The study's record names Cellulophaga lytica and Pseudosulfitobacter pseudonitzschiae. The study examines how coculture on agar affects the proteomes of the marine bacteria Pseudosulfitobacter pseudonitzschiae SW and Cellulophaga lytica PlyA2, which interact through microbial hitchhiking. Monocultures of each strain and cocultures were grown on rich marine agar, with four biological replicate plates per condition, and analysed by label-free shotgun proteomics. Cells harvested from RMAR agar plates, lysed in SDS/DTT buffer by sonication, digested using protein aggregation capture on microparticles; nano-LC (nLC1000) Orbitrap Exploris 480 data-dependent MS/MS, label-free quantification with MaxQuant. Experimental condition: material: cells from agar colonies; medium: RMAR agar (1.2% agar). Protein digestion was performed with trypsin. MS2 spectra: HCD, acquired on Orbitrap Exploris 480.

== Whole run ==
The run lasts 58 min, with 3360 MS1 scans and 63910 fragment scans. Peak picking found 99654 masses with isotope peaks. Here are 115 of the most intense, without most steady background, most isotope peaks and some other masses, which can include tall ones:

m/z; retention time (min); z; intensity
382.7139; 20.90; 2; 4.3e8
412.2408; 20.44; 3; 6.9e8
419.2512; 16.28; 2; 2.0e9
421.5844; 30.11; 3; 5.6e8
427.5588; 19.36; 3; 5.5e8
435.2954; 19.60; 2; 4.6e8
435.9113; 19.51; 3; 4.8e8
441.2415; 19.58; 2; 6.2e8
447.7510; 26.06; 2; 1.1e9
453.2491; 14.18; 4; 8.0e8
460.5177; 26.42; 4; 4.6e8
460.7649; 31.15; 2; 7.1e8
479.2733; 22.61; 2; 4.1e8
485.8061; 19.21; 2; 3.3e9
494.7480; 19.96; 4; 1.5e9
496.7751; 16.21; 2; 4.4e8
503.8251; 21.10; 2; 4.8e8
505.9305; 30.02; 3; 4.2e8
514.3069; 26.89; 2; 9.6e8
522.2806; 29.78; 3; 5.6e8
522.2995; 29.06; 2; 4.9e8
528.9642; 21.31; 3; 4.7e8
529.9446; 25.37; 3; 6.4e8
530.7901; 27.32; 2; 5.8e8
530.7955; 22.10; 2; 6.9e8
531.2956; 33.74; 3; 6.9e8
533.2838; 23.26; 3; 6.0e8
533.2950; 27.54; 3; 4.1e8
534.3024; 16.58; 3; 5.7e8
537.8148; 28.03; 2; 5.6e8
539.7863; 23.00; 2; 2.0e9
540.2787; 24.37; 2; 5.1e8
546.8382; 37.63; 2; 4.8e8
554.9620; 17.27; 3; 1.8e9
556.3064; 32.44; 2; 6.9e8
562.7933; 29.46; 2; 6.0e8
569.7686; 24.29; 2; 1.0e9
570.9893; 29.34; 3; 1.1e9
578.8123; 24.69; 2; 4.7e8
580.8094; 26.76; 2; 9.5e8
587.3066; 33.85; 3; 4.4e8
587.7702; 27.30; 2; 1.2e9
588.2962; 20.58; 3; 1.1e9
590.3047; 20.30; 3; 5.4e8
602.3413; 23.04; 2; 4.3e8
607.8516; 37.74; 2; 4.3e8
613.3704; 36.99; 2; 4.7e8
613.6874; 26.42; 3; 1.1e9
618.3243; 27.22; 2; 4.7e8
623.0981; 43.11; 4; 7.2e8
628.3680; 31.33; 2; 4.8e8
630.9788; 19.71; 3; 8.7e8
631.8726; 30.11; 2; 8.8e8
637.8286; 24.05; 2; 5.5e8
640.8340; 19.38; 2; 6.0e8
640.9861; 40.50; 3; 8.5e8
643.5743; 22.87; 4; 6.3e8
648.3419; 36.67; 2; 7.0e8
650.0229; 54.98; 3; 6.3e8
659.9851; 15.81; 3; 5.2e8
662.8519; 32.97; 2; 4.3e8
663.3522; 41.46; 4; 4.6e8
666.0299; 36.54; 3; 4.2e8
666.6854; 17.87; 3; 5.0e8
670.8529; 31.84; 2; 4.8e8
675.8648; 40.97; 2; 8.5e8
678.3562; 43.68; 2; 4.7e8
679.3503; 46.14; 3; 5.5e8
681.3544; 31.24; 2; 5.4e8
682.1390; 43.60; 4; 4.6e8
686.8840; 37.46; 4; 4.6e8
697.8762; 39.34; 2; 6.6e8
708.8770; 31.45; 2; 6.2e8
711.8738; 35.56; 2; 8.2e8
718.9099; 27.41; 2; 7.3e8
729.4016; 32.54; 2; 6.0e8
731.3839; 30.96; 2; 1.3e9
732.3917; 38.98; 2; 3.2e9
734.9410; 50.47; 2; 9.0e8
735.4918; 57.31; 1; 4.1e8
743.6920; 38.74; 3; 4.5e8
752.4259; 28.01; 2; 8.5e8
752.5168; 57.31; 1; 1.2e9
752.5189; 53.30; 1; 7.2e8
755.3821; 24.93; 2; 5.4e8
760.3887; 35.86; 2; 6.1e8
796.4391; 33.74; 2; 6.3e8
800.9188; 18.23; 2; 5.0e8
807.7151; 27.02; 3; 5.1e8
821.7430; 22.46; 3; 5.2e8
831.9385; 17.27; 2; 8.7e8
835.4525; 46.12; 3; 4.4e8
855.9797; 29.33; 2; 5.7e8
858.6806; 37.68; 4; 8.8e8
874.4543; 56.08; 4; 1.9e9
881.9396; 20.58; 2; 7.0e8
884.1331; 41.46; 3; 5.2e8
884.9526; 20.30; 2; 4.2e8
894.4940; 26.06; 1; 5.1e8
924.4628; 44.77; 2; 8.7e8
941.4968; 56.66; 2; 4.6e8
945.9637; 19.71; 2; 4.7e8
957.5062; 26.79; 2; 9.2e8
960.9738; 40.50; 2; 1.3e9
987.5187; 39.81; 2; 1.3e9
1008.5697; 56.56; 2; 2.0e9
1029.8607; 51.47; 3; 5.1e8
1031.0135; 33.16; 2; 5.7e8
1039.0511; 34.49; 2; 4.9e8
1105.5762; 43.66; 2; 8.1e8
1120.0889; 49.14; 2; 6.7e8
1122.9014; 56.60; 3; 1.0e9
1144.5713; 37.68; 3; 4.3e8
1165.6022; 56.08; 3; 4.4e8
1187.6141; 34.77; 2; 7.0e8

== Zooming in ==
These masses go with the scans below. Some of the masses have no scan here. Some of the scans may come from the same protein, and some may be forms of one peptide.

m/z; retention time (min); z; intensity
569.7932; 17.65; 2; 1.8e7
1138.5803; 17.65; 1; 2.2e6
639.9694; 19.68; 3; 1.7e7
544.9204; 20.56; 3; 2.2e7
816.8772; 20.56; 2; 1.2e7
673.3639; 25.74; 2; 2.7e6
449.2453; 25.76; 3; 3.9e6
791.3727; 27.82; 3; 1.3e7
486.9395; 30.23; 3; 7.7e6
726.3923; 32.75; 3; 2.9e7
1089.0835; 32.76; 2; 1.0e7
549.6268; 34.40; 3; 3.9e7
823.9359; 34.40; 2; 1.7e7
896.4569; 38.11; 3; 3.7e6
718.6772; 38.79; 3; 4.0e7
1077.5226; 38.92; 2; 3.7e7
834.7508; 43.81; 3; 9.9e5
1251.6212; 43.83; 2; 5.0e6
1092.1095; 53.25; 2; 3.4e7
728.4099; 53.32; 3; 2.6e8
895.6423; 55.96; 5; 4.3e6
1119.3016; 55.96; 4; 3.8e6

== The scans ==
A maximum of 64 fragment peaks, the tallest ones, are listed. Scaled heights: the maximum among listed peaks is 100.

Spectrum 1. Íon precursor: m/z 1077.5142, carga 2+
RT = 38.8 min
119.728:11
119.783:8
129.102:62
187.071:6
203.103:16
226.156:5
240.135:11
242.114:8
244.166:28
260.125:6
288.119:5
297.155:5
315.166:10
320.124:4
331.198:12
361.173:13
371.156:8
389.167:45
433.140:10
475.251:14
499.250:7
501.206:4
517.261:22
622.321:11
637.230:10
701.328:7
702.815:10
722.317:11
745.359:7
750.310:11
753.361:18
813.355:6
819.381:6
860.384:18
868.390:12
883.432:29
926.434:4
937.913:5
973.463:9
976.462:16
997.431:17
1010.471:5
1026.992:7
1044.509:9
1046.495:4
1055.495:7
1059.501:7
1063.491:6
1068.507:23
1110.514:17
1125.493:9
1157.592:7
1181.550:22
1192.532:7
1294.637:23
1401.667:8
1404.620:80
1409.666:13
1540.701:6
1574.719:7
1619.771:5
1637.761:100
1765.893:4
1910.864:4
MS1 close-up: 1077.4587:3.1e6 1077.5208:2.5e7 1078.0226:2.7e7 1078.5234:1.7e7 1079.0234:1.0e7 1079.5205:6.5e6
Ions assigned: 1637.76 is y15+ | 129.10 is y1-H2O+ | 389.17 is b4+ | 883.43 is y16++ | 244.17 is y2+ | 1068.51 is precursor-H2O++ | 1294.64 is y12+ | 517.26 is b5+ | 1181.55 is y11+ | 753.36 is y7+ | 860.38 is b8+ | 997.43 is y9+ | 1110.51 is y10+ | 203.10 is b2+ | 976.46 is y18++ | 475.25 is y5+ | 361.17 is a4+ | 1409.67 is y13+ | 331.20 is y3+ | 868.39 is y8+ | 622.32 is y6+ | 315.17 is int(GEK) | 1044.51 is b10+ | 973.46 is b9+ | 242.11 is b3-H2O+ | 371.16 is b4-H2O+ | 1401.67 is b13+ | 701.33 is b13++ | 1157.59 is b11+ | 499.25 is b5-H2O+ | 1026.99 is y19++ | 745.36 is b7+ | 187.07 is int(GE) | 260.13 is b3+ | 1540.70 is y14+ | 819.38 is y15++ | 297.16 is int(GEK-H2O) | 288.12 is int(TGE) | 226.16 is y2-H2O+ | 1910.86 is b18+
Plausible peptides:
1. TTGEKPMDLALEDMFGSSPK (confidence 0.99)
Further peaks fit a co-eluting peptide: MGEDFGIPDEHIRFDDFGG (2+), giving 433.14 is b4+ | 637.23 is b6+ | 750.31 is b7+ | 813.36 is y7+ | 926.43 is y8+ | 1063.49 is y9+ | 1192.53 is y10+ | 1404.62 is y12+ | 1574.72 is y14+

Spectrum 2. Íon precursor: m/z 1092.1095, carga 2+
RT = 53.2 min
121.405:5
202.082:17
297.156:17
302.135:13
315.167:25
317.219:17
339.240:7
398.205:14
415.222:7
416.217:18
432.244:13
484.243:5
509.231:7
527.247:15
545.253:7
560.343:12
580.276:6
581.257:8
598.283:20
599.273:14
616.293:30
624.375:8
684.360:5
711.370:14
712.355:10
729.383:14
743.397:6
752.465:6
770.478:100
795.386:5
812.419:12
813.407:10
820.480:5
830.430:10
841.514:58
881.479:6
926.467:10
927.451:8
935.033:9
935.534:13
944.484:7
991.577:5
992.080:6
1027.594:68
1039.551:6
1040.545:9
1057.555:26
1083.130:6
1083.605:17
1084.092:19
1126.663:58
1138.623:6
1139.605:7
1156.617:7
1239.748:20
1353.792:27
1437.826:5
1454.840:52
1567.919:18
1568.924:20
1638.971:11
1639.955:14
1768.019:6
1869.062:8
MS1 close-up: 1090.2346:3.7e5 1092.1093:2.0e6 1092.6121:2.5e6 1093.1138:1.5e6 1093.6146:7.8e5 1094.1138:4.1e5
Ions assigned: 770.48 is y7+ | 1027.59 is y9+ | 1126.66 is y10+ | 841.51 is y8+ | 1454.84 is y13+ | 616.29 is b6+ | 1353.79 is y12+ | 1057.56 is b10+ | 315.17 is b3+ | 598.28 is b6-H2O+ | 1239.75 is y11+ | 1568.92 is y14+ iso1 | 1567.92 is y14+ | 416.22 is b4+ | 317.22 is y3+ | 297.16 is b3-H2O+ | 202.08 is b2+ | 1083.61 is precursor-NH3++ | 527.25 is b5-H2O+ | 729.38 is b7+ | 398.21 is b4-H2O+ | 599.27 is b6-NH3+ | 711.37 is b7-H2O+ | 935.53 is y17++ iso1 | 302.14 is int(TEA) | 432.24 is y4+ | 560.34 is y5+ | 812.42 is b8-H2O+ | 1638.97 is y15+ | 712.36 is b7-NH3+ | 926.47 is b9-H2O+ | 830.43 is b8+ | 813.41 is b8-NH3+ | 1040.55 is b10-NH3+ | 935.03 is y17++ | 624.38 is int(PLKDGL) | 1869.06 is y17+ | 927.45 is b9-NH3+ | 545.25 is b5+ | 1139.61 is b11-NH3+ | 415.22 is y4-NH3+ | 1156.62 is b11+ | 944.48 is b9+ | 339.24 is int(PLK) | 992.08 is y18++ iso1 | 752.47 is y7-H2O+ | 1768.02 is y16+ | 1138.62 is b11-H2O+ | 1039.55 is b10-H2O+ | 1437.83 is y13-NH3+ | 991.58 is y18++
Plausible peptides:
1. NSITEALTNIVWAPLKDGLK (confidence 0.99)

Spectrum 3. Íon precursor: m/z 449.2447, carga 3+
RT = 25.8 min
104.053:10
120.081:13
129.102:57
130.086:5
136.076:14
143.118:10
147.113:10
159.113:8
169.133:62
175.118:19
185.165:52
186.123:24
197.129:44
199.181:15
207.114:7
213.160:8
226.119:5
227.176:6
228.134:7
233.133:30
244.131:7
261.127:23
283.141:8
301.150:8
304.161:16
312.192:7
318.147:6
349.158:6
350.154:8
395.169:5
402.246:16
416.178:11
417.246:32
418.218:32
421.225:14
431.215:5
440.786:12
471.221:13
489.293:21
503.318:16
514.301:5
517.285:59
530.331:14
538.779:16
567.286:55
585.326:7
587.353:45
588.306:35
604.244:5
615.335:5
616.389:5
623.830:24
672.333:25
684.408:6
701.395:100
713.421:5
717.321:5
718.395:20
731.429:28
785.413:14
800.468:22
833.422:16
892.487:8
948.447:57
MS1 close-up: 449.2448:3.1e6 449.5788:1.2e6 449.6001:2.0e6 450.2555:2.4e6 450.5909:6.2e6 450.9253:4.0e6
Ions assigned: 948.45 is y8+ | 567.29 is y10++ | 185.17 is a2+ | 587.35 is y5+ | 417.25 is y3+ | 623.83 is y11++ | 718.40 is y6+ | 175.12 is y1+ | 833.42 is y7+ | 538.78 is y9++ | 304.16 is y2+ | 530.33 is y4+ | 416.18 is int(GKDD) | 104.05 is imm M | 213.16 is b2+ | 301.15 is int(GKD)
Plausible peptides:
1. VIGKDDMGLLER (confidence 0.99)

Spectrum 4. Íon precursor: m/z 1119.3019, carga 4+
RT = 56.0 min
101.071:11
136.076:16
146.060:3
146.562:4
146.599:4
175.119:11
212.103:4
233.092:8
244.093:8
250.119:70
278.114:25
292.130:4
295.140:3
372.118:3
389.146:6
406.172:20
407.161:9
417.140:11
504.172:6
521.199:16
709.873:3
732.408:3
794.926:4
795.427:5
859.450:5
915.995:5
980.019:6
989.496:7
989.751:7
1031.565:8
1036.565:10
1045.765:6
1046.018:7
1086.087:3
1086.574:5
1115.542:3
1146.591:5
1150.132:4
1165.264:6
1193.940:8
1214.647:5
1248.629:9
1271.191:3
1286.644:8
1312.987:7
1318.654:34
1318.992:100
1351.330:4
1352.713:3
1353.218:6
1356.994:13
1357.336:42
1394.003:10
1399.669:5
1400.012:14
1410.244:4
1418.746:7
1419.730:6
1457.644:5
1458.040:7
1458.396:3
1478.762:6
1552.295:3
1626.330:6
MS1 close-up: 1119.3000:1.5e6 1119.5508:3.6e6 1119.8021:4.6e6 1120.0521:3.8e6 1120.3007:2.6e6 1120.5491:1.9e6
Ions assigned: 1318.99 is y33+++ iso1 | 250.12 is a2+ | 1357.34 is y34+++ iso1 | 1318.65 is y33+++ | 278.11 is b2+ | 406.17 is b3+ | 136.08 is imm Y | 521.20 is b4+ | 1356.99 is y34+++ | 101.07 is imm Q | 175.12 is y1+ | 1036.57 is y18++ | 1031.57 is y8+ | 1193.94 is y30+++ | 244.09 is int(QD) | 1418.75 is y12+ | 504.17 is b4-NH3+ | 1353.22 is y23++ iso1 | 389.15 is b3-NH3+ | 980.02 is y17++ | 1478.76 is y25++ | 795.43 is y14++ iso1 | 916.00 is y16++ | 859.45 is y15++ | 1146.59 is y9+ | 1214.65 is y21++ | 212.10 is int(PN) | 794.93 is y14++ | 1410.24 is y24++ | 292.13 is int(YQ) | 1150.13 is y20++ | 1352.71 is y23++ | 1086.09 is y19++ | 732.41 is y6+ | 709.87 is y12++ | 1271.19 is y22++ | 1552.30 is y26++
Plausible peptides:
1. NYQDPNYSLEFFHDYLEQVLQLEAVGSKDWLTNKVDR (confidence 0.99)

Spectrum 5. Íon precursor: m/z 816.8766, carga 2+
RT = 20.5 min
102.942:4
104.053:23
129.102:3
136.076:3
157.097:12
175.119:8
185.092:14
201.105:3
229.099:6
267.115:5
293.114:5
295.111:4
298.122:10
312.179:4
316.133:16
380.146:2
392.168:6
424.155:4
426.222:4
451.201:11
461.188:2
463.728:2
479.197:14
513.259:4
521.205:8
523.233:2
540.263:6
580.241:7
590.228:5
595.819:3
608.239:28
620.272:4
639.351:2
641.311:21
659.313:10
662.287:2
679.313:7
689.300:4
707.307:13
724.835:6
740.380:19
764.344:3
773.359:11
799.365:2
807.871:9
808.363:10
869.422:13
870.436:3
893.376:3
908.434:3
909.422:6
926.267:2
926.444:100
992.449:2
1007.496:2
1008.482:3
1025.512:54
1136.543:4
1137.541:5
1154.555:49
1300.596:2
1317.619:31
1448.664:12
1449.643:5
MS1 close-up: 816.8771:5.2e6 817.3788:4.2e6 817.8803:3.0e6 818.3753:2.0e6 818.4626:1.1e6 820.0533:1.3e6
Ions assigned: 926.44 is y8+ | 1025.51 is y9+ | 1154.56 is y10+ | 1317.62 is y11+ | 608.24 is b5+ | 104.05 is imm M | 641.31 is y5+ | 740.38 is y6+ | 316.13 is b3+ | 479.20 is b4+ | 185.09 is b2+ | 707.31 is b6+ | 869.42 is y7+ | 157.10 is a2+ | 1448.66 is y12+ | 451.20 is a4+ | 773.36 is y13++ | 659.31 is y11++ | 808.36 is precursor-NH3++ | 298.12 is b3-H2O+ | 807.87 is precursor-H2O++ | 175.12 is y1+ | 521.21 is int(PMYE) | 679.31 is a6+ | 580.24 is a5+ | 540.26 is y4+ | 909.42 is y8-NH3+ | 724.84 is y12++ | 229.10 is int(PM) | 590.23 is b5-H2O+ | 1137.54 is y10-H2O+ iso1 | 293.11 is int(YE) | 267.12 is int(MY-CO) | 620.27 is int(PMYEV) | 513.26 is y9++ | 424.16 is int(MYE) | 312.18 is y2+ | 426.22 is y3+ | 689.30 is b6-H2O+ | 1136.54 is y10-H2O+ | 295.11 is int(MY) | 1008.48 is y9-NH3+ | 893.38 is b8+ | 201.11 is int(PM-CO) | 908.43 is y8-H2O+ | 136.08 is imm Y | 992.45 is b9+ | 461.19 is b4-H2O+ | 1300.60 is y11-NH3+ | 1007.50 is y9-H2O+ | 463.73 is y8++ | 523.23 is y4-NH3+
Plausible peptides:
1. SPMYEVGEVTNNHR (confidence 0.99)

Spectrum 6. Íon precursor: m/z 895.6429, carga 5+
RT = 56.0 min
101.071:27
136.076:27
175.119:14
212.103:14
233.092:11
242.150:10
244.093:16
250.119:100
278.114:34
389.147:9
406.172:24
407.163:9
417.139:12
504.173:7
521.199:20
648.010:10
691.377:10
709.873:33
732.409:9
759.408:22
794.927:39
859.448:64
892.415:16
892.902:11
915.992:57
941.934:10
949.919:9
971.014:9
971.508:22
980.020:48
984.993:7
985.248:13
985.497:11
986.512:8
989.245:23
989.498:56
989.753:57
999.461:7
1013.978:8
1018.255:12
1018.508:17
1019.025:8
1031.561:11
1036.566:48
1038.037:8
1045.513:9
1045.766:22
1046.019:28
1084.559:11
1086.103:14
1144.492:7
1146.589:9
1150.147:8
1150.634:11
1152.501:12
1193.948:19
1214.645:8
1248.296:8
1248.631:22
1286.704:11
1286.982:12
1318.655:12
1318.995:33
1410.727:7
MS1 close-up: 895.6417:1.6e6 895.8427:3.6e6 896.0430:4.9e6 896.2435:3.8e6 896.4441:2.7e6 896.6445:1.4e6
Same neutral mass as scan 4, at another charge and at about the same time. Shared peaks include scan 4's y15++, y16++, y17++, y18++, y19++, y21++, y30+++ and y33+++.
Ions assigned: 250.12 is a2+ | 859.45 is y15++ | 915.99 is y16++ | 980.02 is y17++ | 1036.57 is y18++ | 794.93 is y14++ | 278.11 is b2+ | 709.87 is y12++ | 1319.00 is y33+++ iso1 | 136.08 is imm Y | 101.07 is imm Q | 406.17 is b3+ | 759.41 is y13++ | 971.51 is y17-NH3++ | 1248.63 is y31+++ iso1 | 521.20 is b4+ | 1193.95 is y30+++ | 244.09 is int(QD) | 175.12 is y1+ | 212.10 is int(PN) | 1086.10 is y19++ | 1152.50 is b18++ | 1318.66 is y33+++ | 1031.56 is y8+ | 242.15 is int(LQ) | 691.38 is y18+++ | 389.15 is b3-NH3+ | 971.01 is y17-H2O++ | 1146.59 is y9+ | 1214.65 is y21++ | 1248.30 is y31+++ | 504.17 is b4-NH3+
Plausible peptides:
1. NYQDPNYSLEFFHDYLEQVLQLEAVGSKDWLTNKVDR (confidence 0.99)

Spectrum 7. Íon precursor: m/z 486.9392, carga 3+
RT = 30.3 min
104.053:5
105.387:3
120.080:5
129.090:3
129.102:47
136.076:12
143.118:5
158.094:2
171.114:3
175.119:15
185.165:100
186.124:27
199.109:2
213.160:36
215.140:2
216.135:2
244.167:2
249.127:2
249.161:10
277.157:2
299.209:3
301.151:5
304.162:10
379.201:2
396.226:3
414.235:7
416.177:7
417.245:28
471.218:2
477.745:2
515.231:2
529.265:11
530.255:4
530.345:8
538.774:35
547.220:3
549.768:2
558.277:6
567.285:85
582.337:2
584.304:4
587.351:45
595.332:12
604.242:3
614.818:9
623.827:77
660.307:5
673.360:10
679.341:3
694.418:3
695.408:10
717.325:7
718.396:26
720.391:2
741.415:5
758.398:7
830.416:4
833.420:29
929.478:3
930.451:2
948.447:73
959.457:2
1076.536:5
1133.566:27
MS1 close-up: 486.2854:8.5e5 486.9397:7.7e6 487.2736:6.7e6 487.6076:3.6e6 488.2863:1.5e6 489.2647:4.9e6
Relative to scan 3, the neutral mass is about 113.08 Da heavier. The peaks in common include that scan's y3+, y5+, y6+, y7+, y8+, y9++, y10++ and y11++.
Ions assigned: 185.17 is a2+ | 567.29 is y10++ | 623.83 is y11++ | 948.45 is y8+ | 587.35 is y5+ | 213.16 is b2+ | 538.77 is y9++ | 833.42 is y7+ | 417.25 is y3+ | 186.12 is int(GK) | 1133.57 is y10+ | 718.40 is y6+ | 175.12 is y1+ | 673.36 is y12++ | 304.16 is y2+ | 614.82 is y11-H2O++ | 416.18 is int(GKDD) | 414.24 is int(IGKD) | 558.28 is y10-H2O++ | 1076.54 is y9+ | 143.12 is int(IG-CO) | 741.42 is b7+ | 104.05 is imm M | 301.15 is int(GKD) | 929.48 is b9+ | 171.11 is int(IG) | 299.21 is int(IGK) | 158.09 is y1-NH3+
Plausible peptides:
1. LVIGKDDMGLLER (confidence 0.99)

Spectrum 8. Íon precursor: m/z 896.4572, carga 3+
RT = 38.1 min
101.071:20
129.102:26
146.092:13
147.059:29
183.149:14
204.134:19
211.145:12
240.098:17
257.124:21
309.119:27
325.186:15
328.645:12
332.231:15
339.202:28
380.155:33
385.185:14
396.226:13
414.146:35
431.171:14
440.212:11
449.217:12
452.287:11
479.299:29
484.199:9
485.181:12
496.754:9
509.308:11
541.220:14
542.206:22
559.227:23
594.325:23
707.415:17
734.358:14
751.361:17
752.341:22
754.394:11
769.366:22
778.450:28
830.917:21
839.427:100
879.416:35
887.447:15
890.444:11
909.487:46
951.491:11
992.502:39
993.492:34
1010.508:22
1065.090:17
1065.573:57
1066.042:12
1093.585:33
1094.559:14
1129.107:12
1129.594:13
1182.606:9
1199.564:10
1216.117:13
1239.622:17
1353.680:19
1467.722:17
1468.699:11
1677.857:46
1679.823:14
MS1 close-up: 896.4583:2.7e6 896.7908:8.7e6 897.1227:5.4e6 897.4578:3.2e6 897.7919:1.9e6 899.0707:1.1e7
Ions assigned: 839.43 is y15++ | 1065.57 is y10+ | 909.49 is y8+ | 1677.86 is y15+ | 992.50 is b9-H2O+ | 879.42 is b8-H2O+ | 414.15 is b3-NH3+ | 993.49 is b9-NH3+ | 1093.59 is y20++ | 479.30 is y4+ | 778.45 is y7+ | 339.20 is int(PLQ) | 129.10 is y1-H2O+ | 559.23 is b5+ | 594.33 is y5+ | 1010.51 is b9+ | 769.37 is b7+ | 752.34 is b7-NH3+ | 542.21 is b5-NH3+ | 257.12 is b2+ | 830.92 is y15-NH3++ | 101.07 is a1+ | 204.13 is y2+ | 1353.68 is y12+ | 1239.62 is y11+ | 707.42 is y6+ | 751.36 is b7-H2O+ | 1467.72 is y13+ | 240.10 is b2-NH3+ | 887.45 is y16-NH3++ | 332.23 is y3+ | 325.19 is int(PLN) | 541.22 is b5-H2O+ | 734.36 is y13++ | 431.17 is b3+ | 183.15 is int(PL-CO) | 1679.82 is b15+ | 396.23 is int(GPLQ) | 1216.12 is y22++ | 211.15 is int(PL) | 485.18 is b4-NH3+ | 1129.11 is y21++ | 452.29 is int(PLQL) | 951.49 is y17-NH3++ | 890.44 is precursor-H2O+++ | 484.20 is b4-H2O+
Plausible peptides:
1. QQC[+71.0371]AGPLQLPLNNC[+71.0371]GVMALDFKGK (confidence 0.90)

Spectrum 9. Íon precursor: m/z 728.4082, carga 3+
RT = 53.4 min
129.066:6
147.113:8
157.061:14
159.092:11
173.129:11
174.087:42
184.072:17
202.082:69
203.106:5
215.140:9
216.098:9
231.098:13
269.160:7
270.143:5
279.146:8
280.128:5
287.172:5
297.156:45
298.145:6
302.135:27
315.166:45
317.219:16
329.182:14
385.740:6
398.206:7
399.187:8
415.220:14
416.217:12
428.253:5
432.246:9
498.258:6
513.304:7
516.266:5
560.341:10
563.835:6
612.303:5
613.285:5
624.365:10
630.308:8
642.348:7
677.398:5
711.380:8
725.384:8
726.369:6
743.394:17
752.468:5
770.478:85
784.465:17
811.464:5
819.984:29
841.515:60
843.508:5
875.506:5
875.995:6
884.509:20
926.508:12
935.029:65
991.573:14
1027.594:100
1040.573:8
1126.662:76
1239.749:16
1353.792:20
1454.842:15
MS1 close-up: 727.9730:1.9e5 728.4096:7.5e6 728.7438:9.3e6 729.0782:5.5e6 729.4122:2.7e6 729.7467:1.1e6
The same neutral mass as scan 2, at another charge and at about the same time. Shared peaks include that scan's y8+, y9+, y10+, y11+, y12+, y13+, y17++ and y18++.
Ions assigned: 1027.59 is y9+ | 770.48 is y7+ | 1126.66 is y10+ | 202.08 is b2+ | 935.03 is y17++ | 841.52 is y8+ | 315.17 is b3+ | 297.16 is b3-H2O+ | 174.09 is a2+ | 819.98 is y15++ | 302.14 is int(TEA) | 884.51 is y16++ | 1353.79 is y12+ | 184.07 is b2-H2O+ | 784.47 is y14++ | 1239.75 is y11+ | 317.22 is y3+ | 1454.84 is y13+ | 329.18 is int(LTN) | 415.22 is y4-NH3+ | 991.57 is y18++ | 231.10 is int(TE) | 416.22 is b4+ | 926.51 is y17-NH3++ | 159.09 is imm W | 560.34 is y5+ | 215.14 is int(IT) | 216.10 is int(TN) | 432.25 is y4+ | 399.19 is b4-NH3+ | 147.11 is y1+ | 398.21 is b4-H2O+ | 385.74 is y7++ | 876.00 is y16-NH3++ | 563.84 is y10++ | 677.40 is y12++ | 752.47 is y7-H2O+ | 287.17 is a3+ | 875.51 is y16-H2O++ | 428.25 is int(TNIV) | 811.46 is y15-NH3++
Plausible peptides:
1. NSITEALTNIVWAPLKDGLK (confidence 0.99)

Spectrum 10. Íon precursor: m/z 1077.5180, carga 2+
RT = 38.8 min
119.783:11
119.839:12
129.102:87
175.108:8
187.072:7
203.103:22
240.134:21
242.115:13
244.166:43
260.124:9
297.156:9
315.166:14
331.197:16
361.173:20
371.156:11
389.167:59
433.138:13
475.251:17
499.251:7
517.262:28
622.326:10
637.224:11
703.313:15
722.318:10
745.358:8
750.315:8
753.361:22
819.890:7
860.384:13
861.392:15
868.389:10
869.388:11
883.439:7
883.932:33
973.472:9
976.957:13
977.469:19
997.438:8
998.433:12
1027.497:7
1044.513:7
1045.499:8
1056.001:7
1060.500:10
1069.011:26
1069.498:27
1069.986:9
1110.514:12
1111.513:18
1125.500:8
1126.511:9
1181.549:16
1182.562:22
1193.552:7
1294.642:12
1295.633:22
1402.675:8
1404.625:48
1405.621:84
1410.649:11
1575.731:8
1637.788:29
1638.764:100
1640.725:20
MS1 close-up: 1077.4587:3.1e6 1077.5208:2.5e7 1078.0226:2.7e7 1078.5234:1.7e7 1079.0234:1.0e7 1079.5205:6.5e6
Same precursor as scan 1 and at about the same time. Recurring here: that scan's y6+, y7+, y8+, y9+, y10+, y11+, y12+ and y16++.
Ions assigned: 129.10 is y1-H2O+ | 389.17 is b4+ | 244.17 is y2+ | 517.26 is b5+ | 1069.01 is precursor-NH3++ | 1182.56 is y11+ iso1 | 753.36 is y7+ | 203.10 is b2+ | 361.17 is a4+ | 475.25 is y5+ | 1181.55 is y11+ | 331.20 is y3+ | 315.17 is int(GEK) | 860.38 is b8+ | 242.12 is b3-H2O+ | 1294.64 is y12+ | 1110.51 is y10+ | 371.16 is b4-H2O+ | 622.33 is y6+ | 868.39 is y8+ | 260.12 is b3+ | 297.16 is int(GEK-H2O) | 973.47 is b9+ | 997.44 is y9+ | 175.11 is a2+ | 745.36 is b7+ | 883.44 is y16++ | 1044.51 is b10+ | 499.25 is b5-H2O+
Plausible peptides:
1. TTGEKPMDLALEDMFGSSPK (confidence 0.90)

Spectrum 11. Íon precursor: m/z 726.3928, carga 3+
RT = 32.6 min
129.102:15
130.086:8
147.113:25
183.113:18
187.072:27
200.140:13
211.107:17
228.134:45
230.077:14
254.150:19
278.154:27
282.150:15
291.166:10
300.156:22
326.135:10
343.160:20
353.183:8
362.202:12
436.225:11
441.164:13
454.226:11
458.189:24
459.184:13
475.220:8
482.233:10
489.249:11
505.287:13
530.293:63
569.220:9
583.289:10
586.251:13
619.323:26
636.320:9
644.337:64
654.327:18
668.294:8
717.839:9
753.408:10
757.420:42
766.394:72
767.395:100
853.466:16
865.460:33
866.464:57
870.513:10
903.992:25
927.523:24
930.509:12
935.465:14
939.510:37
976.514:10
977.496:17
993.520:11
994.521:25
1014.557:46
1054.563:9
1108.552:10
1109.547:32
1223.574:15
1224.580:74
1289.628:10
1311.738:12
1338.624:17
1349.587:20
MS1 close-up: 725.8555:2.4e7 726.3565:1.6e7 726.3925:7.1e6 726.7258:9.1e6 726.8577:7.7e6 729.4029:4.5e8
Ions assigned: 644.34 is y7+ | 530.29 is y6+ | 1014.56 is y11+ | 757.42 is y8+ | 939.51 is y20++ | 187.07 is b2+ | 903.99 is y19++ | 147.11 is y1+ | 927.52 is y10+ | 300.16 is b3+ | 654.33 is b14++ | 853.47 is y18++ | 129.10 is y1-H2O+ | 935.47 is b10-H2O+ | 930.51 is y20-H2O++ | 362.20 is y4+ | 1311.74 is y14+ | 454.23 is b5-H2O+ | 870.51 is y9+ | 291.17 is y3+ | 753.41 is y16++ | 130.09 is y1-NH3+ | 353.18 is b4-H2O+
Plausible peptides:
1. EGIATSIGHSPISGLINPAAGSK (confidence 0.99)

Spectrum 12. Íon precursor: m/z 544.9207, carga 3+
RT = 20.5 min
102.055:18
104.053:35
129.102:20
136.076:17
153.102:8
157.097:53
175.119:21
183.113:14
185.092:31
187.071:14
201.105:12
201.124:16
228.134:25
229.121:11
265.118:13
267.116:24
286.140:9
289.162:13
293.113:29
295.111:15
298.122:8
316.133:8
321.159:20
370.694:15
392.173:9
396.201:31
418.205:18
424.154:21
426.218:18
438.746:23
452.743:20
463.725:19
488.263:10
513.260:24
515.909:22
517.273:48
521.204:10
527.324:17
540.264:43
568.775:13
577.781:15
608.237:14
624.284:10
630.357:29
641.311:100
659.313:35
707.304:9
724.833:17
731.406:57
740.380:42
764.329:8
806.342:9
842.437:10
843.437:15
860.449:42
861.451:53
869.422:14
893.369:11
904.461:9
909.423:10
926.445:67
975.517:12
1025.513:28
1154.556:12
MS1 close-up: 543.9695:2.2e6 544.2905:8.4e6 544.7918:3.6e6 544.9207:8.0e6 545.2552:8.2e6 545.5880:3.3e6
Same neutral mass as scan 5, in a different charge state and at about the same time. Shared peaks include scan 5's y7+, y8+, y8++, y9+, y9++, y10+, y11++ and y12++.
Ions assigned: 641.31 is y5+ | 926.45 is y8+ | 157.10 is a2+ | 540.26 is y4+ | 740.38 is y6+ | 104.05 is imm M | 659.31 is y11++ | 185.09 is b2+ | 293.11 is int(YE) | 1025.51 is y9+ | 267.12 is int(MY-CO) | 513.26 is y9++ | 515.91 is y13+++ | 424.15 is int(MYE) | 175.12 is y1+ | 321.16 is y5++ | 463.73 is y8++ | 102.06 is imm E | 426.22 is y3+ | 724.83 is y12++ | 136.08 is imm Y | 201.12 is int(VT) | 370.69 is y6++ | 577.78 is y10++ | 295.11 is int(MY) | 608.24 is b5+ | 183.11 is int(VT-H2O) | 869.42 is y7+ | 187.07 is int(GE) | 568.78 is y10-H2O++ | 265.12 is int(YE-CO) | 1154.56 is y10+ | 893.37 is b8+ | 909.42 is y8-NH3+ | 624.28 is y5-NH3+ | 521.20 is int(PMYE) | 707.30 is b6+ | 286.14 is int(EVG) | 298.12 is b3-H2O+ | 764.33 is b7+ | 316.13 is b3+
Plausible peptides:
1. SPMYEVGEVTNNHR (confidence 0.98)
Further peaks fit a co-eluting peptide: GAVETIVENR (2+), giving 228.13 is b3+ | 289.16 is y2+ | 418.21 is y3+ | 517.27 is y4+ | 630.36 is y5+ | 731.41 is y6+ | 860.45 is y7+

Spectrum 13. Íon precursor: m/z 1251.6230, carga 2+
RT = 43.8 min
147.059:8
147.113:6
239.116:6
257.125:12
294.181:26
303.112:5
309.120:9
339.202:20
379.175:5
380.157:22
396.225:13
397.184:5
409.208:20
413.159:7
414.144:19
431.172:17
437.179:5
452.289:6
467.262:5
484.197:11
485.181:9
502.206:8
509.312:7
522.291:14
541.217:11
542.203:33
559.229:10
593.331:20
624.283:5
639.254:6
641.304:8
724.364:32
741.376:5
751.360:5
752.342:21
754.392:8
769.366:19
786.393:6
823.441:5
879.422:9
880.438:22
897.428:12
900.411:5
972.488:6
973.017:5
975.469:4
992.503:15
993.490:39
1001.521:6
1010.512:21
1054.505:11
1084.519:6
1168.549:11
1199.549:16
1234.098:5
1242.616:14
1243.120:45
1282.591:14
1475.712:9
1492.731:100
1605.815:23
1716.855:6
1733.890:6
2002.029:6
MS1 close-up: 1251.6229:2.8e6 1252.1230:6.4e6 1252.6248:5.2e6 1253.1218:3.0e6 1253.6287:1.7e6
Compared with scan 8, this peptide measures about 185.12 Da lighter. Recurring here: that scan's b2+, b3+, b5+, b7+ and b9+. Moved by the same mass: that scan's y3+ to 147.11 (y1+ here), y4+ to 294.18 (y2+ here), y5+ to 409.21 (y3+ here), y6+ to 522.29 (y4+ here), y7+ to 593.33 (y5+ here).
Ions assigned: 1492.73 is y13+ | 1243.12 is precursor-NH3++ | 993.49 is b9-NH3+ | 542.20 is b5-NH3+ | 724.36 is y6+ | 294.18 is y2+ | 1605.82 is y14+ | 1010.51 is b9+ | 752.34 is b7-NH3+ | 593.33 is y5+ | 339.20 is int(PLQ) | 409.21 is y3+ | 414.14 is b3-NH3+ | 769.37 is b7+ | 431.17 is b3+ | 992.50 is b9-H2O+ | 522.29 is y4+ | 1242.62 is precursor-H2O++ | 1282.59 is y11+ | 396.23 is int(GPLQ) | 257.13 is b2+ | 897.43 is b8+ | 1168.55 is y10+ | 484.20 is b4-H2O+ | 1054.51 is y9+ | 541.22 is b5-H2O+ | 559.23 is b5+ | 1475.71 is y13-NH3+ | 485.18 is b4-NH3+ | 879.42 is b8-H2O+ | 502.21 is b4+ | 413.16 is b3-H2O+ | 639.25 is b6-NH3+ | 452.29 is int(PLQL) | 1733.89 is y15+ | 1716.86 is y15-NH3+ | 147.11 is y1+ | 239.12 is b2-H2O+ | 823.44 is y7+ | 303.11 is int(QC[+71.0371]) | 751.36 is b7-H2O+ | 741.38 is a7+
Plausible peptides:
1. QQC[+71.0371]AGPLQLPLNNC[+71.0371]GVMALDFK (confidence 0.90)

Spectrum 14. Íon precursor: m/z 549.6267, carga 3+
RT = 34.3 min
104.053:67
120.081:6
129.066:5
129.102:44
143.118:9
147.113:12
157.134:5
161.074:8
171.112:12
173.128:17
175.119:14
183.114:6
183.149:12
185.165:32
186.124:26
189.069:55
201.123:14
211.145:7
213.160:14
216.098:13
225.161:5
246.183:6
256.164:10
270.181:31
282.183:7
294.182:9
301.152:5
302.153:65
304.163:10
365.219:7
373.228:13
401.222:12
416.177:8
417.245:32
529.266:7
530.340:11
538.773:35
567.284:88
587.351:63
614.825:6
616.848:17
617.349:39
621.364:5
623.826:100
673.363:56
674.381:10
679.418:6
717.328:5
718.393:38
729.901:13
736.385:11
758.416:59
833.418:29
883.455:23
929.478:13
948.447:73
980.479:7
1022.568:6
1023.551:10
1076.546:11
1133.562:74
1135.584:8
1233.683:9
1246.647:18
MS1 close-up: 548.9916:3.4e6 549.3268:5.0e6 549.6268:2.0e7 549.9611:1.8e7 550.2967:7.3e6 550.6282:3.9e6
Compared with scan 7, this peptide measures about 188.06 Da heavier. Recurring here: scan 7's y7+, y8+, y9+, y9++, y10+, y10++, y11++ and y12++. Shifted by that mass: scan 7's b2+ to 401.22 (b4+ here), b7+ to 929.48 (b9+ here).
Ions assigned: 623.83 is y11++ | 567.28 is y10++ | 1133.56 is y10+ | 948.45 is y8+ | 104.05 is imm M | 302.15 is b3+ | 587.35 is y5+ | 758.42 is y14++ | 673.36 is y12++ | 189.07 is b2+ | 718.39 is y6+ | 538.77 is y9++ | 417.25 is y3+ | 185.17 is int(LV-CO) | 270.18 is int(GLV) | 833.42 is y7+ | 186.12 is int(GK) | 1246.65 is y11+ | 213.16 is int(LV) | 175.12 is y1+ | 373.23 is a4+ | 729.90 is y13++ | 929.48 is b9+ | 171.11 is int(GL) | 401.22 is b4+ | 1076.55 is y9+ | 304.16 is y2+ | 143.12 is int(GL-CO) | 294.18 is y5++ | 161.07 is a2+ | 416.18 is int(GKDD) | 614.83 is y11-H2O++ | 301.15 is int(GKD)
Plausible peptides:
1. MGLVIGKDDMGLLER (confidence 0.99)

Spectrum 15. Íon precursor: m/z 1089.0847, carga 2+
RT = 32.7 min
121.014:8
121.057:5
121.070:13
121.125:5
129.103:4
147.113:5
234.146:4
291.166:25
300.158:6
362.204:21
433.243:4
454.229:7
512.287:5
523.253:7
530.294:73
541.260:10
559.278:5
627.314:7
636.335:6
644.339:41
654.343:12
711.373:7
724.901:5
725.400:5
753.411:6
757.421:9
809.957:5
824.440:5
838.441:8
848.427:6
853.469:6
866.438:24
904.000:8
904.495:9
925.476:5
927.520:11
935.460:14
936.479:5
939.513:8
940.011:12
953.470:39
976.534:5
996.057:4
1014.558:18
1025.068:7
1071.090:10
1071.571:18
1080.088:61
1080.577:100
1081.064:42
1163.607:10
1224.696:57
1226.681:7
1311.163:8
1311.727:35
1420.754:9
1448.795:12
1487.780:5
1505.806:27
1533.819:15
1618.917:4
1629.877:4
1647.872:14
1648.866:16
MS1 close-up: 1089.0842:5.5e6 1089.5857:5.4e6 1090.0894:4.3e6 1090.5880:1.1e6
The same neutral mass as scan 11, at another charge and at about the same time. The peaks in common include that scan's y8+, y10+, y11+, y14+, y16++, y18++, y19++ and y20++.
Ions assigned: 1080.58 is precursor-NH3++ | 530.29 is y6+ | 1080.09 is precursor-H2O++ | 1224.70 is y13+ | 644.34 is y7+ | 953.47 is b10+ | 1311.73 is y14+ | 1505.81 is y16+ | 291.17 is y3+ | 866.44 is b9+ | 362.20 is y4+ | 1014.56 is y11+ | 1648.87 is b17+ iso1 | 1533.82 is b16+ | 935.46 is b10-H2O+ | 1647.87 is b17+ | 1448.80 is y15+ | 654.34 is b14++ | 940.01 is y20++ iso1 | 927.52 is y10+ | 541.26 is b6-H2O+ | 1163.61 is b12+ | 904.50 is y19++ iso1 | 757.42 is y8+ | 1420.75 is b15+ | 838.44 is a9+ | 939.51 is y20++ | 904.00 is y19++ | 711.37 is b8-H2O+ | 627.31 is y7-NH3+ | 454.23 is b5-H2O+ | 853.47 is y18++ | 848.43 is b9-H2O+ | 753.41 is y16++ | 300.16 is b3+ | 925.48 is a10+ | 147.11 is y1+ | 725.40 is y15++ iso1 | 512.29 is y6-H2O+ | 1487.78 is y16-H2O+ | 824.44 is b17++ | 559.28 is b6+ | 809.96 is y17++ | 724.90 is y15++ | 996.06 is y21++ | 1629.88 is b17-H2O+ | 234.15 is y2+ | 433.24 is y5+ | 1618.92 is y17+ | 129.10 is y1-H2O+
Plausible peptides:
1. EGIATSIGHSPISGLINPAAGSK (confidence 0.99)

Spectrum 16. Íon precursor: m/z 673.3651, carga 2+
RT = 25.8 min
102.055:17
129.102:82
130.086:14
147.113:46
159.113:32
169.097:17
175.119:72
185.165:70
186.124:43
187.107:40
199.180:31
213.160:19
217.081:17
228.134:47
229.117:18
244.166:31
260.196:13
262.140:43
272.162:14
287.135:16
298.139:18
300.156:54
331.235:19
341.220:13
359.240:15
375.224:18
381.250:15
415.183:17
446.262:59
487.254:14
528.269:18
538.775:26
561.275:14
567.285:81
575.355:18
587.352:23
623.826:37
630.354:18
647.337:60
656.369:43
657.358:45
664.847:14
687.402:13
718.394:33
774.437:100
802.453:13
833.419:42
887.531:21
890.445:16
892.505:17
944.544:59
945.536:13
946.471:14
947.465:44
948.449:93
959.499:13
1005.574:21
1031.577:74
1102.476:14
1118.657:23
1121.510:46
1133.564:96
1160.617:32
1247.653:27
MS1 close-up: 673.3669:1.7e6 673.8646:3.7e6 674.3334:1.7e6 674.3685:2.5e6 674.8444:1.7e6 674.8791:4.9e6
The same neutral mass as scan 3, at another charge and at about the same time. The peaks in common include scan 3's y1+, y5+, y6+, y7+, y8+, y9++, y10++ and y11++.
Ions assigned: 1133.56 is y10+ | 948.45 is y8+ | 567.29 is y10++ | 175.12 is y1+ | 185.17 is a2+ | 833.42 is y7+ | 623.83 is y11++ | 718.39 is y6+ | 538.78 is y9++ | 587.35 is y5+ | 213.16 is b2+ | 102.06 is imm E | 287.14 is y2-NH3+ | 381.25 is b4-NH3+ | 664.85 is precursor-NH3++
Plausible peptides:
1. VIGKDDMGLLER (confidence 0.99)

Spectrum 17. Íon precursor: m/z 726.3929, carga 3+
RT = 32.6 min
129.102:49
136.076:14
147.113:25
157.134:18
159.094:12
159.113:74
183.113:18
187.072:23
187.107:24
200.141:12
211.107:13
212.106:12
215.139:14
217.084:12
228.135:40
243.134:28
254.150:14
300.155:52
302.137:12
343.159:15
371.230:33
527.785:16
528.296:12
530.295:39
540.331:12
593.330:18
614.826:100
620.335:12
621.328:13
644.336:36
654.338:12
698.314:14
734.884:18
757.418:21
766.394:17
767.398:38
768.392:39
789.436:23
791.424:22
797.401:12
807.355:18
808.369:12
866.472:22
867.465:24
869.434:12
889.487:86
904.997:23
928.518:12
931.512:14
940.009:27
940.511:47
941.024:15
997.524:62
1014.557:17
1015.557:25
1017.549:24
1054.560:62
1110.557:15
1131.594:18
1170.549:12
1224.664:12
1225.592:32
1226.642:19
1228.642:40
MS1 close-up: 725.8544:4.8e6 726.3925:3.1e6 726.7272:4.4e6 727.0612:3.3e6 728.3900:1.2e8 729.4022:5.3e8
Same precursor as scan 11 and at about the same time. The peaks in common include scan 11's b2+, b3+, b14++, y1+, y6+, y7+, y8+ and y11+.
Ions assigned: 997.52 is y11-NH3+ | 300.16 is b3+ | 129.10 is y1-H2O+ | 530.30 is y6+ | 644.34 is y7+ | 1015.56 is y22-H2O++ | 147.11 is y1+ | 187.07 is b2+ | 757.42 is y8+ | 1014.56 is y11+ | 654.34 is b14++
Plausible peptides:
1. EGIATSIGHSPISGLINPAAGSK (confidence 0.90)

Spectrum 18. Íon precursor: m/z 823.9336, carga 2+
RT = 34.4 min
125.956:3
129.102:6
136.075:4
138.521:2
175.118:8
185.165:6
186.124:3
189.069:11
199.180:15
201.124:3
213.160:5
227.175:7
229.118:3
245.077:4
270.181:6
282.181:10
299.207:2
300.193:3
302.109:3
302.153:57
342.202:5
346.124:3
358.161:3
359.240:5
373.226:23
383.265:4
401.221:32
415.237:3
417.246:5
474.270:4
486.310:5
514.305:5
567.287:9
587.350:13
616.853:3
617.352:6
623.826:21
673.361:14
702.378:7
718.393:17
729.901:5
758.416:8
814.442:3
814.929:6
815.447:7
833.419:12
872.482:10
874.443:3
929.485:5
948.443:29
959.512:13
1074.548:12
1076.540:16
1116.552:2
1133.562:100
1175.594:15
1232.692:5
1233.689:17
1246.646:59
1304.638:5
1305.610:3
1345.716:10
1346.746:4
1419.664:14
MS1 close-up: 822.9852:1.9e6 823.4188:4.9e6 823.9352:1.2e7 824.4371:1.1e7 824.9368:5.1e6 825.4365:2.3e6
The same neutral mass as scan 14, in a different charge state and at about the same time. The peaks in common include that scan's y9+, y10+, y10++, y11+, y11++, y12++, y13++ and y14++.
Ions assigned: 1133.56 is y10+ | 1246.65 is y11+ | 302.15 is b3+ | 401.22 is b4+ | 948.44 is y8+ | 373.23 is a4+ | 623.83 is y11++ | 718.39 is y6+ | 1076.54 is y9+ | 199.18 is int(LL-CO) | 673.36 is y12++ | 587.35 is y5+ | 833.42 is y7+ | 189.07 is b2+ | 1345.72 is y12+ | 567.29 is y10++ | 175.12 is y1+ | 758.42 is y14++ | 227.18 is int(LL) | 185.17 is int(LV-CO) | 814.93 is precursor-H2O++ | 270.18 is int(GLV) | 729.90 is y13++ | 486.31 is a5+ | 514.31 is b5+ | 213.16 is int(LV) | 417.25 is y3+ | 383.27 is int(GLVI) | 186.12 is int(GK) | 415.24 is int(MGLL) | 814.44 is b8+ | 299.21 is int(IGK)
Plausible peptides:
1. MGLVIGKDDMGLLER (confidence 0.99)

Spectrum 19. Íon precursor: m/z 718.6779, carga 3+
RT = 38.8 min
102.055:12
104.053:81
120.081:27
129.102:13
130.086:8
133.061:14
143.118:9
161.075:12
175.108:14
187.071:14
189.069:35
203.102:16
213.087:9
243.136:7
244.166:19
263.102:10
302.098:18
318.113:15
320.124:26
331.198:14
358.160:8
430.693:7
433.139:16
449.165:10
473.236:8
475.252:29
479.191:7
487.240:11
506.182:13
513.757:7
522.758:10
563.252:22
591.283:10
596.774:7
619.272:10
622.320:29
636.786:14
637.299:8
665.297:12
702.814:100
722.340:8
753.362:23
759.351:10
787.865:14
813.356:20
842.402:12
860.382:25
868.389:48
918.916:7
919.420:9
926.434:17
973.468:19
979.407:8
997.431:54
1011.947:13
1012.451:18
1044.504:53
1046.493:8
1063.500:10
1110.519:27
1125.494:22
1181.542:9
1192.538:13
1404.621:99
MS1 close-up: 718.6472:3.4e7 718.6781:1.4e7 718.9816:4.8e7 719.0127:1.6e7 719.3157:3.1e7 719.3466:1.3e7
Same neutral mass as scan 1, in a different charge state and at about the same time. The peaks in common include that scan's y3+, y5+, y6+, y7+, y8+, y9+, y10+ and y11+.
Ions assigned: 104.05 is imm M | 997.43 is y9+ | 1044.50 is b10+ | 868.39 is y8+ | 622.32 is y6+ | 475.25 is y5+ | 120.08 is imm F | 1110.52 is y10+ | 860.38 is b8+ | 753.36 is y7+ | 244.17 is y2+ | 973.47 is b9+ | 203.10 is b2+ | 331.20 is y3+ | 175.11 is a2+ | 187.07 is int(GE) | 129.10 is y1-H2O+ | 102.06 is imm E | 487.24 is b9++ | 522.76 is b10++ | 591.28 is y11++ | 1181.54 is y11+ | 130.09 is y1-NH3+ | 358.16 is int(LED) | 430.69 is b8++ | 243.14 is int(LE)
Plausible peptides:
1. TTGEKPMDLALEDMFGSSPK (confidence 0.99)
Further peaks fit a co-eluting peptide: MGEDFGIPDEHIRFDDFGG (3+), giving 133.06 is y2+ | 189.07 is b2+ | 318.11 is b3+ | 433.14 is b4+ | 813.36 is y7+ | 926.43 is y8+ | 1063.50 is y9+ | 1192.54 is y10+ | 1404.62 is y12+

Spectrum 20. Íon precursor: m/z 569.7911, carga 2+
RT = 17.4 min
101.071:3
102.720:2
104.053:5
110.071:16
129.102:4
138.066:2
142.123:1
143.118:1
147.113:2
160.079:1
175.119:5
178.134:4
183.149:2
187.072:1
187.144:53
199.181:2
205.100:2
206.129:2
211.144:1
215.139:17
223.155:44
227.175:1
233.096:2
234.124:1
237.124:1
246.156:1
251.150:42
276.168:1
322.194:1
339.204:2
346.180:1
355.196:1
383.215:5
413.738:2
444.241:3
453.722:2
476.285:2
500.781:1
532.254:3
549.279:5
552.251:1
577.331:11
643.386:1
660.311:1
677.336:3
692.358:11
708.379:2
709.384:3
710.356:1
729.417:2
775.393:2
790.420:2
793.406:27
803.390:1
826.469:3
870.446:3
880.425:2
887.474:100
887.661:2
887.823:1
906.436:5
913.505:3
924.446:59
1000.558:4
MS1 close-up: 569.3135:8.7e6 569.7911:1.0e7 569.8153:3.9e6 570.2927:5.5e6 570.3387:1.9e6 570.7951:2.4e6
Ions assigned: 924.45 is y8+ | 187.14 is a2+ | 793.41 is y7+ | 215.14 is b2+ | 692.36 is y6+ | 577.33 is y5+ | 906.44 is y8-H2O+ | 104.05 is imm M | 175.12 is y1+ | 233.10 is int(MT) | 476.29 is y4+ | 453.72 is y8-H2O++ | 205.10 is int(MT-CO) | 775.39 is y7-H2O+ | 276.17 is y2+ | 346.18 is b3+
Plausible peptides:
1. TIMTDTTVTR (confidence 0.99)
Further peaks fit a co-eluting peptide: HLPIQPNYR (2+), giving 251.15 is b2+ | 549.28 is y4+ | 677.34 is y5+ | 790.42 is y6+ | 887.47 is y7+ | 1000.56 is y8+

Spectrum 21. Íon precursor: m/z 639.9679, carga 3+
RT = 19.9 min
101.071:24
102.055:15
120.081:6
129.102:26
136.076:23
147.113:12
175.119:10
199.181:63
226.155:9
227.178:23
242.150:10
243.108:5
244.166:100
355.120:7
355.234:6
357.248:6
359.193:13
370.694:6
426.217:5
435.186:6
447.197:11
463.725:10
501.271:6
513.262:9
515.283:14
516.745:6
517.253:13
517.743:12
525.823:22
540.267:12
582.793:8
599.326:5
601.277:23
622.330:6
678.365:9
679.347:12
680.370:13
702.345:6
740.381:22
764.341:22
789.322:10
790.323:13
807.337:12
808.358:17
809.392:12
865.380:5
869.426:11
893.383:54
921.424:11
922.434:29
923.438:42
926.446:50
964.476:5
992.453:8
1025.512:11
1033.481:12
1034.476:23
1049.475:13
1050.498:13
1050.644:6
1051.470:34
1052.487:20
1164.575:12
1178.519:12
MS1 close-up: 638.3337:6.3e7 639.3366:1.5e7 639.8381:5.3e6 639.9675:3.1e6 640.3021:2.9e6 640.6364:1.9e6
Relative to scan 12, this peptide measures about 285.14 Da heavier. The peaks in common include scan 12's y4+, y6+, y6++, y7+, y8+, y8++, y9+ and y9++. Moved by the same mass: scan 12's b3+ to 601.28 (b5+ here), b5+ to 893.38 (b7+ here), b6+ to 992.45 (b8+ here), b7+ to 1049.48 (b9+ here), b8+ to 1178.52 (b10+ here).
Ions assigned: 893.38 is b7+ | 926.45 is y8+ | 136.08 is imm Y | 601.28 is b5+ | 764.34 is b6+ | 740.38 is y6+ | 808.36 is y14-NH3++ | 102.06 is a1+ | 1049.48 is b9+ | 1178.52 is b10+ | 540.27 is y4+ | 1025.51 is y9+ | 447.20 is b7++ | 869.43 is y7+ | 463.73 is y8++ | 175.12 is y1+ | 513.26 is y9++ | 992.45 is b8+ | 370.69 is y6++ | 426.22 is y3+
Plausible peptides:
1. ERSPMYEVGEVTNNHR (confidence 0.99)

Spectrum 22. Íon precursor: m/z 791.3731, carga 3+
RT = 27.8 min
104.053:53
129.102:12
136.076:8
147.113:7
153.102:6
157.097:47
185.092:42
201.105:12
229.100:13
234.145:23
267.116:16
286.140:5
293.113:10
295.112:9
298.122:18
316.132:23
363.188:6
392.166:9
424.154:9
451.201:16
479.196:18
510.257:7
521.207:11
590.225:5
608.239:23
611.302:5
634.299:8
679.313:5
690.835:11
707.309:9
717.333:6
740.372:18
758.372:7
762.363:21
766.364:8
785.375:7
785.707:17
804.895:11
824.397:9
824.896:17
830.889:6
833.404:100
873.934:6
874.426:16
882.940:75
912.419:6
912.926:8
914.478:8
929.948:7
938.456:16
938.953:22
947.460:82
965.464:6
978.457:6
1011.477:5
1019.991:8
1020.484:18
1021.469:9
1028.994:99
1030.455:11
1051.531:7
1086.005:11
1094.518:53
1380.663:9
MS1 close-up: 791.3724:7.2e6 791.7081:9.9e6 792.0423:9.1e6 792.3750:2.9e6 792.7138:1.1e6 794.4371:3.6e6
Compared with scan 12, the neutral mass is about 739.36 Da heavier. Shared peaks include that scan's b2+, b3+, b5+ and b6+. Moved by the same mass, divided by the ion's charge: scan 12's y1+ to 914.48 (y7+ here), y5+ to 1380.66 (y11+ here), y5++ to 690.84 (y11++ here), y6++ to 740.37 (y12++ here), y8++ to 833.40 (y14++ here).
Ions assigned: 833.40 is y14++ | 1028.99 is y17++ | 947.46 is y16++ | 882.94 is y15++ | 104.05 is imm M | 1094.52 is y18++ | 157.10 is a2+ | 185.09 is b2+ | 608.24 is b5+ | 234.15 is y2+ | 316.13 is b3+ | 938.95 is y16-NH3++ | 762.36 is y19+++ | 740.37 is y12++ | 298.12 is b3-H2O+ | 479.20 is b4+ | 1020.48 is y17-NH3++ | 824.90 is y14-NH3++ | 785.71 is precursor-H2O+++ iso1 | 267.12 is int(MY-CO) | 451.20 is a4+ | 874.43 is y15-NH3++ | 938.46 is y16-H2O++ | 229.10 is int(PM) | 201.11 is int(PM-CO) | 129.10 is y1-H2O+ | 804.90 is y13++ | 690.84 is y11++ | 521.21 is int(PMYE) | 1086.01 is y18-NH3++ | 293.11 is int(YE) | 424.15 is int(MYE) | 824.40 is y14-H2O++ | 392.17 is int(PMY) | 1380.66 is y11+ | 295.11 is int(MY) | 707.31 is b6+ | 136.08 is imm Y | 1019.99 is y17-H2O++ | 914.48 is y7+ | 510.26 is y4+ | 1051.53 is y8+ | 785.38 is precursor-H2O+++ | 758.37 is y6+ | 147.11 is y1+ | 873.93 is y15-H2O++ | 363.19 is y3+ | 679.31 is a6+ | 286.14 is int(EVG) | 611.30 is y5+ | 590.23 is b5-H2O+
Plausible peptides:
1. SPMYEVGEVTNNHRFTFESK (confidence 0.99)

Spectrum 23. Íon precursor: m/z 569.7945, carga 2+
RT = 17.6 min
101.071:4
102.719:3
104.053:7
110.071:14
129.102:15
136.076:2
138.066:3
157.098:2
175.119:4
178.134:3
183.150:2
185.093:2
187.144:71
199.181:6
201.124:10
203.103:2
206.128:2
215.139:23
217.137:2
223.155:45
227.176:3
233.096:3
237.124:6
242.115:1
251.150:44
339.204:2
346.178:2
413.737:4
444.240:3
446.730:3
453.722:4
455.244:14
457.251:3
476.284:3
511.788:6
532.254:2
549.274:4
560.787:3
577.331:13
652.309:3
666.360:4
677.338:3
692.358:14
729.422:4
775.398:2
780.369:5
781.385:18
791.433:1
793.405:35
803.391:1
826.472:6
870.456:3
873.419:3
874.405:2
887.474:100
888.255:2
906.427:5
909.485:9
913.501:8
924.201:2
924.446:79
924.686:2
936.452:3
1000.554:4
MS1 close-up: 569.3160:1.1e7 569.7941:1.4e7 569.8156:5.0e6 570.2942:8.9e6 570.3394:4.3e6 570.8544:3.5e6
The same precursor as scan 20 and at about the same time. Recurring here: scan 20's b2+, b3+, y1+, y4+, y5+, y6+, y7+ and y8+.
Ions assigned: 924.45 is y8+ | 187.14 is a2+ | 793.41 is y7+ | 215.14 is b2+ | 692.36 is y6+ | 577.33 is y5+ | 104.05 is imm M | 175.12 is y1+ | 453.72 is y8-H2O++ | 560.79 is precursor-H2O++ | 476.28 is y4+ | 775.40 is y7-H2O+ | 346.18 is b3+
Plausible peptides:
1. TIMTDTTVTR (confidence 0.99)

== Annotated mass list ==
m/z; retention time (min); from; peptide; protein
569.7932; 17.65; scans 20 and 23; TIMTDTTVTR; purL
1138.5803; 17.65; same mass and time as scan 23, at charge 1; TIMTDTTVTR; purL
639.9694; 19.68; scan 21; ERSPMYEVGEVTNNHR; purL
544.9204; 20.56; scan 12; SPMYEVGEVTNNHR; purL
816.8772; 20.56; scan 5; SPMYEVGEVTNNHR; purL
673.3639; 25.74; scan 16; VIGKDDMGLLER; purL
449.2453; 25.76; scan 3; VIGKDDMGLLER; purL
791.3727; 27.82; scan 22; SPMYEVGEVTNNHRFTFESK; purL
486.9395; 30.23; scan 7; LVIGKDDMGLLER; purL
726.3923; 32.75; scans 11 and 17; EGIATSIGHSPISGLINPAAGSK; purL
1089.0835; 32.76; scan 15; EGIATSIGHSPISGLINPAAGSK; purL
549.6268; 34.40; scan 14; MGLVIGKDDMGLLER; purL
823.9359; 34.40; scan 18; MGLVIGKDDMGLLER; purL
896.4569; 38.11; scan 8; QQC[+71.0371]AGPLQLPLNNC[+71.0371]GVMALDFKGK; purL
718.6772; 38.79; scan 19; TTGEKPMDLALEDMFGSSPK; purL
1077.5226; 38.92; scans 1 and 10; TTGEKPMDLALEDMFGSSPK; purL
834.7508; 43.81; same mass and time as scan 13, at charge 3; QQC[+71.0371]AGPLQLPLNNC[+71.0371]GVMALDFK; purL
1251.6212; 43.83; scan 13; QQC[+71.0371]AGPLQLPLNNC[+71.0371]GVMALDFK; purL
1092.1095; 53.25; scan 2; NSITEALTNIVWAPLKDGLK; purL
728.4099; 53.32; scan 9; NSITEALTNIVWAPLKDGLK; purL
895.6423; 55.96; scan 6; NYQDPNYSLEFFHDYLEQVLQLEAVGSKDWLTNKVDR; purL
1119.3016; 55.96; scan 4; NYQDPNYSLEFFHDYLEQVLQLEAVGSKDWLTNKVDR; purL

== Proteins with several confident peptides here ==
- Scans 1, 2, 3, 4, 5, 6, 7, 8, 9, 10, 11, 12, 13, 14, 15, 16, 17, 18, 19, 20, 21, 22 and 23: 13 peptides of Phosphoribosylformylglycinamidine synthase (purL, F0RIM6). These scans cover residues 509-523, 528-616 and 625-691 of its 1231 residues.